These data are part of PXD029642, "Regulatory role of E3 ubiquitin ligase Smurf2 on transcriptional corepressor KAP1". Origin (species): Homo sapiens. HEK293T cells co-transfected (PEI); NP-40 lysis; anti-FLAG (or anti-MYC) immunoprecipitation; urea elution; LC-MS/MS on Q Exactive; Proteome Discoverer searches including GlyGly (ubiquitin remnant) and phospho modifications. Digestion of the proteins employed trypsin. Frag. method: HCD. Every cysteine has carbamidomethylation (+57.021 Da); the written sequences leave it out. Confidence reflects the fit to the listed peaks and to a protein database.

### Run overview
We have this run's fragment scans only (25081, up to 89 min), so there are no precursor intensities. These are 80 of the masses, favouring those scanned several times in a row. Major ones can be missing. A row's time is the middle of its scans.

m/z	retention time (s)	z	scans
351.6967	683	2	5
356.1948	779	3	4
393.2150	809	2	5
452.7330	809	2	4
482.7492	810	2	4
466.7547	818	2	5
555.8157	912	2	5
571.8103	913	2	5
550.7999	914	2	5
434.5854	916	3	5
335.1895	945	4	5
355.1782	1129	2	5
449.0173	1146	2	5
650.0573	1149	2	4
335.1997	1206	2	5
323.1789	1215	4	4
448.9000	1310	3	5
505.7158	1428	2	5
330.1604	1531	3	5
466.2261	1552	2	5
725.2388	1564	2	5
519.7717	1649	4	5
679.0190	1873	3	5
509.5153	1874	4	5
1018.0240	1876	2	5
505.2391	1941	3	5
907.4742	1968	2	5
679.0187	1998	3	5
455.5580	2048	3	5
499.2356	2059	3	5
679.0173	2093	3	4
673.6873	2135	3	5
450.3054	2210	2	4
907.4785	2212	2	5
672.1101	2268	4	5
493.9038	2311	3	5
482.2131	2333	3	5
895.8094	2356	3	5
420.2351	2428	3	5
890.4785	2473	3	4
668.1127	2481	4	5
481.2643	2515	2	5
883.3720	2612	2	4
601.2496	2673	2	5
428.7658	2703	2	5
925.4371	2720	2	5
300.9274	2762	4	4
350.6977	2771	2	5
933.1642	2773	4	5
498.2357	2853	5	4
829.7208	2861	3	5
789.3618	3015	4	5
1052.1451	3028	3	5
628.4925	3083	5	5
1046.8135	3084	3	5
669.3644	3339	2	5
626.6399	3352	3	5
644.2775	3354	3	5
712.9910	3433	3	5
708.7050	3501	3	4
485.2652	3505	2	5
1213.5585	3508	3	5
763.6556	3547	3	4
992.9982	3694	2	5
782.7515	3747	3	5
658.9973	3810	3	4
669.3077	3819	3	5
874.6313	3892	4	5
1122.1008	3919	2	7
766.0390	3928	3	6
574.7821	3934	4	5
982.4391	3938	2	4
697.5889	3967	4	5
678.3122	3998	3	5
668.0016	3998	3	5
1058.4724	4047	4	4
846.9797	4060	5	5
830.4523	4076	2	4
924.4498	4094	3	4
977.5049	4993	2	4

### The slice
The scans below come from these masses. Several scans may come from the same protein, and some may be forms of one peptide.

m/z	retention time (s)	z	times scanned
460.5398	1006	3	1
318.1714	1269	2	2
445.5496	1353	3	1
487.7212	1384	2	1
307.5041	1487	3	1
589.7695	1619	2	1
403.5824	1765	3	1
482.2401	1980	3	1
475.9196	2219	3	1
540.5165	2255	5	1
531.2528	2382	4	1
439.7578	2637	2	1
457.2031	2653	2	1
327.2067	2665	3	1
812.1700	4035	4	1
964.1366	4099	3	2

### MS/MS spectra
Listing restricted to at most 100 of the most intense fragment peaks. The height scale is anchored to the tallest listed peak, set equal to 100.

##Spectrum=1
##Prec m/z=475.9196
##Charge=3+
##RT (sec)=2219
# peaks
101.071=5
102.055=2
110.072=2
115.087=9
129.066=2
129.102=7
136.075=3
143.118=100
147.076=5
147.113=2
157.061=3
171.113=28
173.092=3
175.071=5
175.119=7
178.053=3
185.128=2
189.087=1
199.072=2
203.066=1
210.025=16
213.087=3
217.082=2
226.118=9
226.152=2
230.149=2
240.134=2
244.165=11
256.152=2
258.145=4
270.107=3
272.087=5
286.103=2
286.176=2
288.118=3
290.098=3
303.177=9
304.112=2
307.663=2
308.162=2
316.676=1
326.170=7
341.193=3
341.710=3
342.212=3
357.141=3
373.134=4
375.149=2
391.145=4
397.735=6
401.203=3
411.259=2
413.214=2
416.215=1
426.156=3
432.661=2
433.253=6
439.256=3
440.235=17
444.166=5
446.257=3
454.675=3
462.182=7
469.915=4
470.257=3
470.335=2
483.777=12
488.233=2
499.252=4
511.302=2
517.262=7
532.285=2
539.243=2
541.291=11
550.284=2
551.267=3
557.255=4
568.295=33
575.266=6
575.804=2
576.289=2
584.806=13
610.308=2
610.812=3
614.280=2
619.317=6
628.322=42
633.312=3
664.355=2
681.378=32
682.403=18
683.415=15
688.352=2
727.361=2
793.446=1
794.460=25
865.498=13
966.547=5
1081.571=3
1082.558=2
Possible identities:
  GLSSDTALIQHQR [high, 99%]
Matched peaks:
imm Q 101.071
imm H 110.072
a2+ 143.118
int. SS-CO 147.076
int. SS-H2O 157.061
b2+ 171.113
int. TA 173.092
int. SS 175.071
y1+ 175.119
int. AL 185.128
int. DT-CO 189.087
int. DT-H2O 199.072
int. SD 203.066
int. DT 217.082
a3+ 230.149
b3-H2O+ 240.134
b3+ 258.145
int. DTA-H2O 270.107
int. SSD-H2O 272.087
int. SDT-H2O 286.103
int. TAL 286.176
int. DTA 288.118
int. SSD 290.098
y2+ 303.177
int. SDT 304.112
y5++ 341.193
int. SDTA 375.149
int. SSDT 391.145
y6++ 397.735
int. DTAL 401.203
y7++ 433.253
y3+ 440.235
precursor-H2O+++ 469.915
y8++ 483.777
y9-H2O++ 532.285
y9++ 541.291
y4-H2O+ 550.284
y4-NH3+ 551.267
y4+ 568.295
y10-H2O++ 575.804
y10-NH3++ 576.289
y10++ 584.806
b7-H2O+ 614.280
y11-H2O++ 619.317
y11++ 628.322
y5-NH3+ 664.355
y5+ 681.378
b8-H2O+ 727.361
y6+ 794.460
y7+ 865.498
y8+ 966.547
y9+ 1081.571

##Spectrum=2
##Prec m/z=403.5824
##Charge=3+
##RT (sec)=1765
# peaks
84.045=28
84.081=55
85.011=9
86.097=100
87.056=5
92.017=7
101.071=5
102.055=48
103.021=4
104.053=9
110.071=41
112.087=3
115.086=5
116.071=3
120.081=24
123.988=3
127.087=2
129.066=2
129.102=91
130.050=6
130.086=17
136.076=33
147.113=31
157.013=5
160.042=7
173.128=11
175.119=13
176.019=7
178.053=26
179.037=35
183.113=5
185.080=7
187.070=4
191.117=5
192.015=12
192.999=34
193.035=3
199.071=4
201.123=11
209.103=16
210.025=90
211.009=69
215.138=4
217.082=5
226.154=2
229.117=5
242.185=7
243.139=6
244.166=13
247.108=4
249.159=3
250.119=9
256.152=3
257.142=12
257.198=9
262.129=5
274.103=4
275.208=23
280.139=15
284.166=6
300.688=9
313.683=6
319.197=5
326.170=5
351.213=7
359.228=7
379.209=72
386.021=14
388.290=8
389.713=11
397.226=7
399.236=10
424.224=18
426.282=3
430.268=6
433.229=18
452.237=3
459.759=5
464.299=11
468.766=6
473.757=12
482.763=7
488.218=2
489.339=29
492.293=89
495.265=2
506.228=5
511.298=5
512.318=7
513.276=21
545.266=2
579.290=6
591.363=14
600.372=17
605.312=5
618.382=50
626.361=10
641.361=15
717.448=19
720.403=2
Possible identities:
  HAAVLVETIKK [high, 99%]
Matched peaks:
imm E-H2O 84.045
imm K-NH3 84.081
imm L/I 86.097
imm E 102.055
imm H 110.071
y1-H2O+ 129.102
y1-NH3+ 130.086
y1+ 147.113
b2+ 209.103
y2-H2O+ 257.198
b3-H2O+ 262.129
y2+ 275.208
b3+ 280.139
y5-H2O++ 300.688
a4+ 351.213
y6++ 359.228
b4+ 379.209
y3+ 388.290
a5+ 464.299
y4+ 489.339
b5+ 492.293
b6+ 591.363
y5-H2O+ 600.372
y5+ 618.382
y6+ 717.448
b7+ 720.403

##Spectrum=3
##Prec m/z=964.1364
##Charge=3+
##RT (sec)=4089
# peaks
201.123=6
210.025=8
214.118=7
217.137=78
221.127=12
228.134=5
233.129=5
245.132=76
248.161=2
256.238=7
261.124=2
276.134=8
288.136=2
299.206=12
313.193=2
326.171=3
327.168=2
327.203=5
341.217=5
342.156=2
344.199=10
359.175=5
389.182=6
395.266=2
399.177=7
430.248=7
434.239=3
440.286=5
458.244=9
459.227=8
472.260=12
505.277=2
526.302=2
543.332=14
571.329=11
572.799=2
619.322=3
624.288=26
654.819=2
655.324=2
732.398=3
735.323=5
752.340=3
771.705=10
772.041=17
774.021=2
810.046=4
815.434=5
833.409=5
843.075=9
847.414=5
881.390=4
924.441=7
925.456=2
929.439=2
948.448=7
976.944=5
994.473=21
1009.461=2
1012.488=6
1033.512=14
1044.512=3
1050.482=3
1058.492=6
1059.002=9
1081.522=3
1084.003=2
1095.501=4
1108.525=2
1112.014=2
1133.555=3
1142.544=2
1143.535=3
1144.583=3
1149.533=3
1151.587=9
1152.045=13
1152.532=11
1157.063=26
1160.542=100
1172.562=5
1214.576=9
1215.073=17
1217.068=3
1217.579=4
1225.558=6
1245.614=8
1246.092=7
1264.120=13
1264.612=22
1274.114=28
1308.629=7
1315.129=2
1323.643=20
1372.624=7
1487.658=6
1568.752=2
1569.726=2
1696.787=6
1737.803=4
Possible identities:
  LMVGGLPGNVSQHLDFGSSLEQPQGHW [high, 99%]
Matched peaks:
int. SL 201.123
int. NV 214.118
a2+ 217.137
int. GGL 228.134
b2+ 245.132
int. MVG 288.136
int. VGGL 327.203
y2+ 342.156
b3+ 344.199
y3+ 399.177
a5+ 430.248
b5+ 458.244
a6+ 543.332
b6+ 571.329
y5+ 624.288
y6-NH3+ 735.323
y6+ 752.340
b16++ 833.409
y7+ 881.390
y16-H2O++ 924.441
y17++ 976.944
y8+ 994.473
y9+ 1081.522
y20++ 1112.014
y21-NH3++ 1152.045
y21++ 1160.542
y22++ 1217.068
y22++ isotope 1217.579
y11+ 1225.558
y23++ 1245.614
y24++ 1274.114
y25-NH3++ 1315.129
y25++ 1323.643
y12+ 1372.624
y13+ 1487.658
y15+ 1737.803

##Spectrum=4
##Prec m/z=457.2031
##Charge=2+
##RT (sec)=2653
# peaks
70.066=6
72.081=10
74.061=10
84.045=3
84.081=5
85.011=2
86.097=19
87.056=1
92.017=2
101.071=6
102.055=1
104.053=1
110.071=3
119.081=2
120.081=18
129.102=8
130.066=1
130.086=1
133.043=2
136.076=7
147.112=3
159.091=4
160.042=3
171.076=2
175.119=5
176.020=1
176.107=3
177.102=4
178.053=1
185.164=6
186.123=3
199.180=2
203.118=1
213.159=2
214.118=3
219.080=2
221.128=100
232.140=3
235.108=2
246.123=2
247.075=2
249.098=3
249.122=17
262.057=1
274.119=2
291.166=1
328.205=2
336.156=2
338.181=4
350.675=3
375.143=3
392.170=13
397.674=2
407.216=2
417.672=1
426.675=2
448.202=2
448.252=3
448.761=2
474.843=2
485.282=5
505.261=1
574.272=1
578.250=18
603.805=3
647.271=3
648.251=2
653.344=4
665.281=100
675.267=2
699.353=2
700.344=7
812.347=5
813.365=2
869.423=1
Possible identities:
  TFSWCGR [high, 99%]
Matched peaks:
a1+ 74.061
imm F 120.081
imm C(cam) 133.043
imm W 159.091
y1+ 175.119
a2+ 221.128
y2+ 232.140
int. FS 235.108
int. SW-CO 246.123
b2+ 249.122
int. SW 274.119
b3+ 336.156
y3-NH3+ 375.143
y3+ 392.170
y6-H2O++ 397.674
precursor-H2O++ 448.202
y4+ 578.250
y5-H2O+ 647.271
y5-NH3+ 648.251
y5+ 665.281
y6+ 812.347

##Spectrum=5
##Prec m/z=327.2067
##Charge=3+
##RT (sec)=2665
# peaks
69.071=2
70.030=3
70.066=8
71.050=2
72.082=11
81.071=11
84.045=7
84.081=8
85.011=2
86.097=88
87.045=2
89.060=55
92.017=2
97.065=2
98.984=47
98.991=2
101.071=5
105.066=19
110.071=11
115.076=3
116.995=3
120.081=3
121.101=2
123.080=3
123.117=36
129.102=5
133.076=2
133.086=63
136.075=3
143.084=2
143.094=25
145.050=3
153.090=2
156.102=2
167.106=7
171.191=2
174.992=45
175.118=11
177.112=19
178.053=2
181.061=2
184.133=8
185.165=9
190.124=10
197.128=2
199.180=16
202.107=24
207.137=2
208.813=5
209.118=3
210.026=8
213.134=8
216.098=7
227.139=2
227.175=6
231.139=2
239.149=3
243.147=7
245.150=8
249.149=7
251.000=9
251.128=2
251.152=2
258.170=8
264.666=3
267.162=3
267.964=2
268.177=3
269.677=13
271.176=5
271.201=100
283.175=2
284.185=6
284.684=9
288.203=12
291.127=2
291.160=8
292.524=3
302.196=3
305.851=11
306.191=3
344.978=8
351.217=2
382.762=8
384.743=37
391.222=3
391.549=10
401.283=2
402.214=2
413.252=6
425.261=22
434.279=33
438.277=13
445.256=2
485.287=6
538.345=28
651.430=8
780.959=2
Possible identities:
  SQLIIHLR [high, 99%]
Matched peaks:
imm Q-NH3 84.045
imm L/I 86.097
imm Q 101.071
imm H 110.071
y1+ 175.118
y3++ 213.134
b2+ 216.098
y4++ 269.677
y2-NH3+ 271.176
y2+ 288.203
y6++ 382.762
y3+ 425.261
y7-NH3++ 438.277
y4+ 538.345
y5+ 651.430

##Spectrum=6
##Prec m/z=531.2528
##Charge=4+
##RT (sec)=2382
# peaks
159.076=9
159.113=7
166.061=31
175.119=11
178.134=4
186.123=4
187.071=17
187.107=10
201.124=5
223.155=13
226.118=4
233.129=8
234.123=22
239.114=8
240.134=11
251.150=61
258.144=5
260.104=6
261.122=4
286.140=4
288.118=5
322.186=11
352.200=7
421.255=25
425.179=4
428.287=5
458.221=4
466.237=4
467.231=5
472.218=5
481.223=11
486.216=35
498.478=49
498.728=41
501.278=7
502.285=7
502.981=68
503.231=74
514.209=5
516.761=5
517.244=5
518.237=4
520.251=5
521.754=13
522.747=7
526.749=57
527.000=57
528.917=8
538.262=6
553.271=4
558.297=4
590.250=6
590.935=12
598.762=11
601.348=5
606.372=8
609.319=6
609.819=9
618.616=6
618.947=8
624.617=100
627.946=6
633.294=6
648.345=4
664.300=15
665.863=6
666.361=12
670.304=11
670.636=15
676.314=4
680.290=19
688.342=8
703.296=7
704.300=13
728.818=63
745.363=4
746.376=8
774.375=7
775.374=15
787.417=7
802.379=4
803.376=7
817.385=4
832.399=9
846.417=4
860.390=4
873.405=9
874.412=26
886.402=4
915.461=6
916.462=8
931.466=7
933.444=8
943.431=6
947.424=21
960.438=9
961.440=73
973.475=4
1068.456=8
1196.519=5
Possible identities:
  IHTGEKPYECPVCWKAF [high, 99%]
Matched peaks:
a2+ 223.155
b2+ 251.150
int. TGE 288.118
b3+ 352.200
int. HTGE 425.179
y16++++ 502.981
y16++++ isotope 503.231
b5-H2O+ 520.251
precursor-H2O++++ 526.749
precursor-NH3++++ 527.000
y12+++ 528.917
b5+ 538.262
y9-NH3++ 590.250
y14+++ 590.935
y9++ 598.762
y15+++ 624.617
b6-H2O+ 648.345
b6+ 666.361
y16+++ 670.304
y16+++ isotope 670.636
y10++ 680.290
y11++ 728.818
b7-NH3+ 746.376
b15++ 943.431
y9+ 1196.519

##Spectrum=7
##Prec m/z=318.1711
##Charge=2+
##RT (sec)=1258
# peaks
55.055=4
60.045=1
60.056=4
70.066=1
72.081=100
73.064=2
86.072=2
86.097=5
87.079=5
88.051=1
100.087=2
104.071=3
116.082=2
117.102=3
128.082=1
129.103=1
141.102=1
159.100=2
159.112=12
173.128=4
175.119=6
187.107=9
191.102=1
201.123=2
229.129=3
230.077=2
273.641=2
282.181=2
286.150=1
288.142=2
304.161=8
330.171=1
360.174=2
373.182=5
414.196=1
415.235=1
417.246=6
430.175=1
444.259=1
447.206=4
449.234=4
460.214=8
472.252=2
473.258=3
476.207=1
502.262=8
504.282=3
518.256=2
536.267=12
Possible identities:
  VSAGSSK [medium, 70%]
Matched peaks:
imm S 60.045
imm V 72.081
y1-H2O+ 129.103
a2+ 159.112
b2+ 187.107
y5+ 449.234
y6-H2O+ 518.256
y6+ 536.267

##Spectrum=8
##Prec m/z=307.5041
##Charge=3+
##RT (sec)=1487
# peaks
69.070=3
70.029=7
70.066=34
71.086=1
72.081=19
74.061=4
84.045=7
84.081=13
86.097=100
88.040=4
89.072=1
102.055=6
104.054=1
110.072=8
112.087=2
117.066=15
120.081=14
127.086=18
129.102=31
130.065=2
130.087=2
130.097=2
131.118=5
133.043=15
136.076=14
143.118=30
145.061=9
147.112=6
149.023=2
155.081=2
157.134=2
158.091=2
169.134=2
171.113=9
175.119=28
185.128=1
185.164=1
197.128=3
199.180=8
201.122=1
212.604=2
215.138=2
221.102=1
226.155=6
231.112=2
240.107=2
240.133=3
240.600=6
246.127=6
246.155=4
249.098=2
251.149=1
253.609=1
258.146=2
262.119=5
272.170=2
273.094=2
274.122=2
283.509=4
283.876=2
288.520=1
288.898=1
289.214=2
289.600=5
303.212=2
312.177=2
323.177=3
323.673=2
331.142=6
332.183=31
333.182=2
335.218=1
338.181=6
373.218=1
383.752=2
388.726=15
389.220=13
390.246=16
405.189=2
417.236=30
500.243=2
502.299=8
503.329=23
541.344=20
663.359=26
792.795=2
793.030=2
Possible identities:
  SGLCLSKR [high, 99%]
Matched peaks:
imm K-NH3 84.081
imm L/I 86.097
imm R-NH3 112.087
a2+ 117.066
imm C(cam) 133.043
int. GL-CO 143.118
b2+ 145.061
y1-NH3+ 158.091
int. GL 171.113
y1+ 175.119
int. LS 201.122
b3-H2O+ 240.133
int. LC-CO 246.127
b3+ 258.146
int. LC 274.122
y2+ 303.212
y5-H2O++ 323.177
y5-NH3++ 323.673
int. GLC 331.142
y5++ 332.183
y3-NH3+ 373.218
y6++ 388.726
y3+ 390.246
y7++ 417.236
y4+ 503.329
y5+ 663.359

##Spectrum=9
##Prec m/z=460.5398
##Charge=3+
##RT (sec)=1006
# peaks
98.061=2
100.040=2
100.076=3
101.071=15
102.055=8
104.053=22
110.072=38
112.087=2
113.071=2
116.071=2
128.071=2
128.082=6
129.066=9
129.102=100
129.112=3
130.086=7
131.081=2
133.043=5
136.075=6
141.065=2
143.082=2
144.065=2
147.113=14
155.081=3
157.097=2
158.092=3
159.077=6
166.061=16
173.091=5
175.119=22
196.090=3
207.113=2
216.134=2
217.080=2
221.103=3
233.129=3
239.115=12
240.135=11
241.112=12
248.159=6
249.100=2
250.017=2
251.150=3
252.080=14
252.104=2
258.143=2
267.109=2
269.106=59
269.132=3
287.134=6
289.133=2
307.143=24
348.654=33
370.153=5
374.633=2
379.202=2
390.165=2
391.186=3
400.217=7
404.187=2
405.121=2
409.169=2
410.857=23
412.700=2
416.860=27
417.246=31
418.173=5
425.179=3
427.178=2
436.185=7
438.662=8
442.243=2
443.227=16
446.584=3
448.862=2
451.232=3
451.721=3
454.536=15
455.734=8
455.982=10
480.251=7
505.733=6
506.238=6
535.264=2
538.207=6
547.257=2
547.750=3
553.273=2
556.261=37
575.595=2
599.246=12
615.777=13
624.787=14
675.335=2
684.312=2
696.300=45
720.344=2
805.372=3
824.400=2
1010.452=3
Possible identities:
  MHTGEKPYECK [high, 99%]
Matched peaks:
imm E 102.055
imm M 104.053
imm H 110.072
y1-H2O+ 129.102
y1-NH3+ 130.086
int. TG-CO 131.081
imm C(cam) 133.043
imm Y 136.075
int. TG-H2O 141.065
y1+ 147.113
int. TG 159.077
int. HT-H2O 221.103
int. HT 239.115
int. EK-H2O 240.135
a2+ 241.112
int. EK 258.143
b2+ 269.106
y2-H2O+ 289.133
y2+ 307.143
y5++ 348.654
b3+ 370.153
int. PYE 390.165
b7++ 391.186
y6-NH3++ 404.187
b4-H2O+ 409.169
y6++ 412.700
y10+++ 416.860
y3-H2O+ 418.173
int. HTGE 425.179
b4+ 427.178
y3+ 436.185
precursor-H2O+++ 454.536
y8++ 505.733
y8++ isotope 506.238
b5-H2O+ 538.207
y9-H2O++ 547.257
y9-NH3++ 547.750
y9++ 556.261
y4+ 599.246
y10-H2O++ 615.777
y10++ 624.787
b6+ 684.312
y5+ 696.300
y6+ 824.400
y8+ 1010.452

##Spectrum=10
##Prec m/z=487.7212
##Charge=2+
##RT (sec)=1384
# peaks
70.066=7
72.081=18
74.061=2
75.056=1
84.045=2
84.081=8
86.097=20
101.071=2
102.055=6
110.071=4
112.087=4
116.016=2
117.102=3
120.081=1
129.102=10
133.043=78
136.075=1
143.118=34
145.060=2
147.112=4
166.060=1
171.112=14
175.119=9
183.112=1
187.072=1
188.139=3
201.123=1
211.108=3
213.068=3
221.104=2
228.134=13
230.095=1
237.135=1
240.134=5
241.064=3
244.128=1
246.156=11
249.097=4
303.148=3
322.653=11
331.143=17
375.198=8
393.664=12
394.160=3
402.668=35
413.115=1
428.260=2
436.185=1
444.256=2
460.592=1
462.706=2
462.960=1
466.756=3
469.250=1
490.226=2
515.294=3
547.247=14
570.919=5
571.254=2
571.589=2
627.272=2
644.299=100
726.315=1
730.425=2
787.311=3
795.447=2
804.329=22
Possible identities:
  GICPGDEAR [high, 99%]
Matched peaks:
imm P 70.066
imm E-H2O 84.045
imm L/I 86.097
imm E 102.055
imm R-NH3 112.087
imm C(cam) 133.043
a2+ 143.118
b2+ 171.112
y1+ 175.119
y2+ 246.156
a3+ 303.148
y6++ 322.653
b3+ 331.143
y3+ 375.198
y7-H2O++ 393.664
y7++ 402.668
y4+ 490.226
y5+ 547.247
y6-NH3+ 627.272
y6+ 644.299
y7+ 804.329

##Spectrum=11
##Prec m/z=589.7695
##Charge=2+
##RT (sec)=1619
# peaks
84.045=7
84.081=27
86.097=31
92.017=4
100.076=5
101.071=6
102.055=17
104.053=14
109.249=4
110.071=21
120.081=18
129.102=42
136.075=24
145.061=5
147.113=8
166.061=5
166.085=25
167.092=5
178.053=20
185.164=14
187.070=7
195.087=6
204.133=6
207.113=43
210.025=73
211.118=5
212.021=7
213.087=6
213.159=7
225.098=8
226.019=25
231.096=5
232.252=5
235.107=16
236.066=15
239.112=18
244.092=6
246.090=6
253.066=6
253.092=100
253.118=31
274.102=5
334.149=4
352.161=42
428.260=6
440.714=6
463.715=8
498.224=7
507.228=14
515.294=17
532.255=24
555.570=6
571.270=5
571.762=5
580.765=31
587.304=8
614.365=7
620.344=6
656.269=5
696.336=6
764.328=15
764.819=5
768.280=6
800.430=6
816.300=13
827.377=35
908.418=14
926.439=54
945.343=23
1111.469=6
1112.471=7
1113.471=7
Possible identities:
  DHVSKETESF [high, 99%]
Matched peaks:
imm E-H2O 84.045
imm K-NH3 84.081
imm E 102.055
imm H 110.071
imm F 120.081
y1+ 166.085
int. ET-H2O 213.087
a2+ 225.098
int. ET 231.096
y2-H2O+ 235.107
b2+ 253.092
y2+ 253.118
b3-H2O+ 334.149
b3+ 352.161
b8++ 463.715
b9-H2O++ 498.224
b9++ 507.228
y9++ 532.255
precursor-H2O++ 580.765
b6+ 696.336
y7+ 827.377
b8-H2O+ 908.418

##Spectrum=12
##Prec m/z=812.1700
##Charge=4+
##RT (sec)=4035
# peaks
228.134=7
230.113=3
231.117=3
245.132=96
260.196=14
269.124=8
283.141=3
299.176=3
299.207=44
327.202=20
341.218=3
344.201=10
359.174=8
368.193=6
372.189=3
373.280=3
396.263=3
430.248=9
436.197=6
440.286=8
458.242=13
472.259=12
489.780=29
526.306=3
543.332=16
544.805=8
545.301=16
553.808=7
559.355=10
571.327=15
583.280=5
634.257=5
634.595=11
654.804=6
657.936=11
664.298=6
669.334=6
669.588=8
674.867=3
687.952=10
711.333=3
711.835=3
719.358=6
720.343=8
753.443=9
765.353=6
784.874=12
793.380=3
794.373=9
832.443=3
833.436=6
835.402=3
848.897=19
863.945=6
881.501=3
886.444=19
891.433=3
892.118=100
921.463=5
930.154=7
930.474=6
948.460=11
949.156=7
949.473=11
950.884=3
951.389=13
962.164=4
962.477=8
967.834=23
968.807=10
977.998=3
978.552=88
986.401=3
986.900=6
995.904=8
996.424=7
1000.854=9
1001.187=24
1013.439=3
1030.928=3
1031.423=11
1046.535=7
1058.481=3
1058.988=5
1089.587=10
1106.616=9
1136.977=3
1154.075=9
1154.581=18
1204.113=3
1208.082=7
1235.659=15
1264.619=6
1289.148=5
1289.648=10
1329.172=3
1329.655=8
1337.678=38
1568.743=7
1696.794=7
Possible identities:
  LMVGGLPGNVSQHLDFGSSLEQPQGHWIIK via the M+1 peak [high, 99%]
Matched peaks:
int. GGL 228.134
int. MV 231.117
b2+ 245.132
y2+ 260.196
int. PGN 269.124
int. PQG 283.141
int. VGGL 327.202
b3+ 344.201
int. PGNV 368.193
y3+ 373.280
a5+ 430.248
b5+ 458.242
y8++ 489.780
a6+ 543.332
y9-NH3++ 545.301
y9++ 553.808
y4+ 559.355
b6+ 571.327
int. PGNVSQ 583.280
y11++ 674.867
int. PQGHWI 719.358
y6+ 753.443
b16++ 833.436
y15++ 863.945
y7+ 881.501
y24+++ 892.118
y16++ 921.463
y27+++ 967.834
y17++ 977.998
y8+ 978.552
y28+++ 1000.854
y28+++ isotope 1001.187
y18++ 1046.535
y9-NH3+ 1089.587
y9+ 1106.616
y20++ 1154.075
y20++ isotope 1154.581
y10+ 1235.659
y23++ 1289.148
y23++ isotope 1289.648
y24-NH3++ 1329.172
y24++ 1337.678

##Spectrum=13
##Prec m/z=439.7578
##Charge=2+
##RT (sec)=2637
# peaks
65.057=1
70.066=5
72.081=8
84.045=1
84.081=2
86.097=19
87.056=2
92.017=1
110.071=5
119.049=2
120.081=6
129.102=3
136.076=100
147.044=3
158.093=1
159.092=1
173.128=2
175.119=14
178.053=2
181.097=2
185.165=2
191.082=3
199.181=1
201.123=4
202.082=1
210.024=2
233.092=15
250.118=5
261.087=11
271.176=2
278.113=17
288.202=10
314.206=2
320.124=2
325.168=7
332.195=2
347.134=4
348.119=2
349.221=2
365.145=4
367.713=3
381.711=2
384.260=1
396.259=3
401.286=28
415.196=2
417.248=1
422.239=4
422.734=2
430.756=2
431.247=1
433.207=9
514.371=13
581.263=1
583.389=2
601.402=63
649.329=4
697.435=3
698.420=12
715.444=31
Possible identities:
  YNSLLIR [fairly high, 90%]
  YNSLLLR [very low, 10%]
Matched peaks (best match):
imm L/I 86.097
imm N 87.056
imm Y 136.076
y1-NH3+ 158.093
int. SL-CO 173.128
y1+ 175.119
int. SL 201.123
int. NS 202.082
a2+ 250.118
b2-NH3+ 261.087
y2-NH3+ 271.176
b2+ 278.113
y2+ 288.202
int. SLL 314.206
b3-H2O+ 347.134
b3-NH3+ 348.119
y6-H2O++ 349.221
b3+ 365.145
y3-NH3+ 384.260
y3+ 401.286
precursor-H2O++ 430.756
precursor-NH3++ 431.247
y4+ 514.371
y5-H2O+ 583.389
y5+ 601.402
y6-H2O+ 697.435
y6-NH3+ 698.420
y6+ 715.444

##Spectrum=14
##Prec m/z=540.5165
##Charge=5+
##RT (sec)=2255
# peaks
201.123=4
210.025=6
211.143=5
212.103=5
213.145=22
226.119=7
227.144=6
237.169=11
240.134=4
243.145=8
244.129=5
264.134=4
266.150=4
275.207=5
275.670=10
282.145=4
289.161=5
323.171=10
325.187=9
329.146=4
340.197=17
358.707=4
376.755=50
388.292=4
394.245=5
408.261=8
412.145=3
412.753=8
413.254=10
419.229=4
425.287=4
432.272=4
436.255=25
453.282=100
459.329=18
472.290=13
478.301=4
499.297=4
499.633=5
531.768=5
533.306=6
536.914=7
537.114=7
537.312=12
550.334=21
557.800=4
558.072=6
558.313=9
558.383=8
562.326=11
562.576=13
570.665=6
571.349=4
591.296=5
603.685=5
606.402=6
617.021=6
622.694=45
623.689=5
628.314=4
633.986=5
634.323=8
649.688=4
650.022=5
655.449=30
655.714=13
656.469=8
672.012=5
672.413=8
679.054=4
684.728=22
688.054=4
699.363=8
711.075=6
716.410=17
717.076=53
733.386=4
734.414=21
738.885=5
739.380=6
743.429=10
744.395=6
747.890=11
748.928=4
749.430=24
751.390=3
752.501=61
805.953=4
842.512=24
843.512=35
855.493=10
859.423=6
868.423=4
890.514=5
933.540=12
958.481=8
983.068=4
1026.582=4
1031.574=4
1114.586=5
Possible identities: no peptide assigned

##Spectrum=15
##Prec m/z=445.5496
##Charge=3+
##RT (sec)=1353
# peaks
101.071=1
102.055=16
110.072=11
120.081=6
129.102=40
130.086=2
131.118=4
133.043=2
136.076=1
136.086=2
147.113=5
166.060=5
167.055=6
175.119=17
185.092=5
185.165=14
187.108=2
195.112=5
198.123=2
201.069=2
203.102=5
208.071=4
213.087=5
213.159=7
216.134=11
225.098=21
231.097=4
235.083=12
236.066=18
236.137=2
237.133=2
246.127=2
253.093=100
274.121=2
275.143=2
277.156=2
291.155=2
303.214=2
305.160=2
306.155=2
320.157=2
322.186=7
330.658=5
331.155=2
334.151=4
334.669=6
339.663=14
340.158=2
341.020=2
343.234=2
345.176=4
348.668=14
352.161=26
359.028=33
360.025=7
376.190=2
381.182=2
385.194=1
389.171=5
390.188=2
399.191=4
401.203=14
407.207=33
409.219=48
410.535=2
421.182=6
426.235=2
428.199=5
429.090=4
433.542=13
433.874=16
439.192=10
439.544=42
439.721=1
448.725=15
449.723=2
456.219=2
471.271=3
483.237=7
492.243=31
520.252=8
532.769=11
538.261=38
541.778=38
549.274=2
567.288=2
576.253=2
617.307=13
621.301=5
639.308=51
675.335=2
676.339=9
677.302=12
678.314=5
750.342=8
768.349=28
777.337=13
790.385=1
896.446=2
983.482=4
Against scan 11, the neutral mass is about 156.10 Da heavier. The peaks in common include scan 11's b2+ and b3+. Moved by the same mass: that scan's y1+ to 322.186 (y2+ here), y2+ to 409.219 (y3+ here), y7+ to 983.482 (y8+ here).
Possible identities:
  DHVSKETESFR [high, 99%]
Matched peaks:
imm E 102.055
imm H 110.072
imm F 120.081
y1+ 175.119
int. VS 187.108
int. SK-H2O 198.123
int. ET-CO 203.102
int. ET-H2O 213.087
int. SK 216.134
a2+ 225.098
int. ET 231.097
b2-H2O+ 235.083
int. HV 237.133
b2+ 253.093
b5-H2O++ 275.143
y2-NH3+ 305.160
y5++ 320.157
y2+ 322.186
b3-H2O+ 334.151
b6-H2O++ 339.663
b6-NH3++ 340.158
int. SKE 345.176
b6++ 348.668
b3+ 352.161
b7-H2O++ 390.188
b7++ 399.191
y10+++ 407.207
y3+ 409.219
b4-H2O+ 421.182
b4+ 439.192
precursor-H2O+++ 439.544
y7-H2O++ 439.721
y7++ 448.725
y8-H2O++ 483.237
y8++ 492.243
y4-H2O+ 520.252
y9-H2O++ 532.769
y4+ 538.261
y9++ 541.778
b5-H2O+ 549.274
b5+ 567.288
y5-H2O+ 621.301
y5+ 639.308
b6-H2O+ 678.314
y6-H2O+ 750.342
y6+ 768.349
y7+ 896.446
y8+ 983.482

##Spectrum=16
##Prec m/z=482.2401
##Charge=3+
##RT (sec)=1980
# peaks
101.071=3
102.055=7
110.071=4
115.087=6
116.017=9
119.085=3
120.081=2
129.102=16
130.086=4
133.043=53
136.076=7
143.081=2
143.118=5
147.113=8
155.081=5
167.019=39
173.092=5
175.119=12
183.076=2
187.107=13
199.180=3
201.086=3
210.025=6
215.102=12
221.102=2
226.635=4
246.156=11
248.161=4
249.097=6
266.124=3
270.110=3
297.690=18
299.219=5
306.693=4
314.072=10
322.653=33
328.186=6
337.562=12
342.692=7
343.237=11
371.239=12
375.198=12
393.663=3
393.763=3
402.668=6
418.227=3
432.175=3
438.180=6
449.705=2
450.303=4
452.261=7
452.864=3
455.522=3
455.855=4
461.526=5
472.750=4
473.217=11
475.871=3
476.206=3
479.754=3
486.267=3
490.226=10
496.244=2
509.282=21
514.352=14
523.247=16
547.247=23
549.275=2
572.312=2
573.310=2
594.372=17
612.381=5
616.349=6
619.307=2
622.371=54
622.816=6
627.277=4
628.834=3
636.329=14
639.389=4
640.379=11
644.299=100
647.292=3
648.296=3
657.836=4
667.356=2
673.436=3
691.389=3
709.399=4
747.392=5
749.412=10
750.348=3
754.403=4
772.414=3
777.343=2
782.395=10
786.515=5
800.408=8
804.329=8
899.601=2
Possible identities:
  EALRGICPGDEAR via the M+1 peak [high, 99%]
Matched peaks:
a1+ 102.055
imm C(cam) 133.043
int. PG 155.081
a2+ 173.092
y1+ 175.119
b2-H2O+ 183.076
b2+ 201.086
b4-H2O++ 226.635
y2+ 246.156
int. PGD 270.110
y6++ 322.653
y3+ 375.198
y7-H2O++ 393.663
y7++ 402.668
b4-H2O+ 452.261
y4+ 490.226
b5-H2O+ 509.282
y5+ 547.247
a6+ 612.381
b6-H2O+ 622.371
y6-NH3+ 627.277
b6+ 640.379
y6+ 644.299
y12++ 657.836
a7+ 772.414
b7-H2O+ 782.395
b7+ 800.408
y7+ 804.329

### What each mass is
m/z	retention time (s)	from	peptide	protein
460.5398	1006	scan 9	MHTGEKPYECK	ZNF620 (or a close relative)
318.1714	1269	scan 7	VSAGSSK (uncertain)	CLASP2, if the peptide is right
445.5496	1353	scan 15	DHVSKETESFR	ZNF620
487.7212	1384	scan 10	GICPGDEAR	ZNF620
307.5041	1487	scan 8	SGLCLSKR	OBI1
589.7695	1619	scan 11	DHVSKETESF	ZNF620
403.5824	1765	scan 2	HAAVLVETIKK	CLASP2
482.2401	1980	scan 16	EALRGICPGDEAR via the M+1 peak	ZNF620
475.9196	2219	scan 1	GLSSDTALIQHQR	ZNF620
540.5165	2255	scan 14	no label	-
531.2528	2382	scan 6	IHTGEKPYECPVCWKAF	ZNF182
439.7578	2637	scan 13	YNSLLIR	ZNF620 (or a close relative)
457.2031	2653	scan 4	TFSWCGR	ZNF620
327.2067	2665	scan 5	SQLIIHLR	ZNF182
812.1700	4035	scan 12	LMVGGLPGNVSQHLDFGSSLEQPQGHWIIK via the M+1 peak	ZNF620
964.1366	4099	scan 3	LMVGGLPGNVSQHLDFGSSLEQPQGHW	ZNF620

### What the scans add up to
- Scans 1, 3, 4, 9, 10, 11, 12, 13, 15 and 16: 10 peptides of Zinc finger protein 620 (ZNF620, Q6ZNG0). These scans cover residues 81-93, 103-143, 235-241, 260-272, 329-339 and 400-406 of its 422 residues. 2 of the peptides could also come from a close relative.
- Scans 5 and 6: 2 peptides of Zinc finger protein 182 (ZNF182, P17025). These scans cover residues 275-282 and 535-551 of its 639 residues.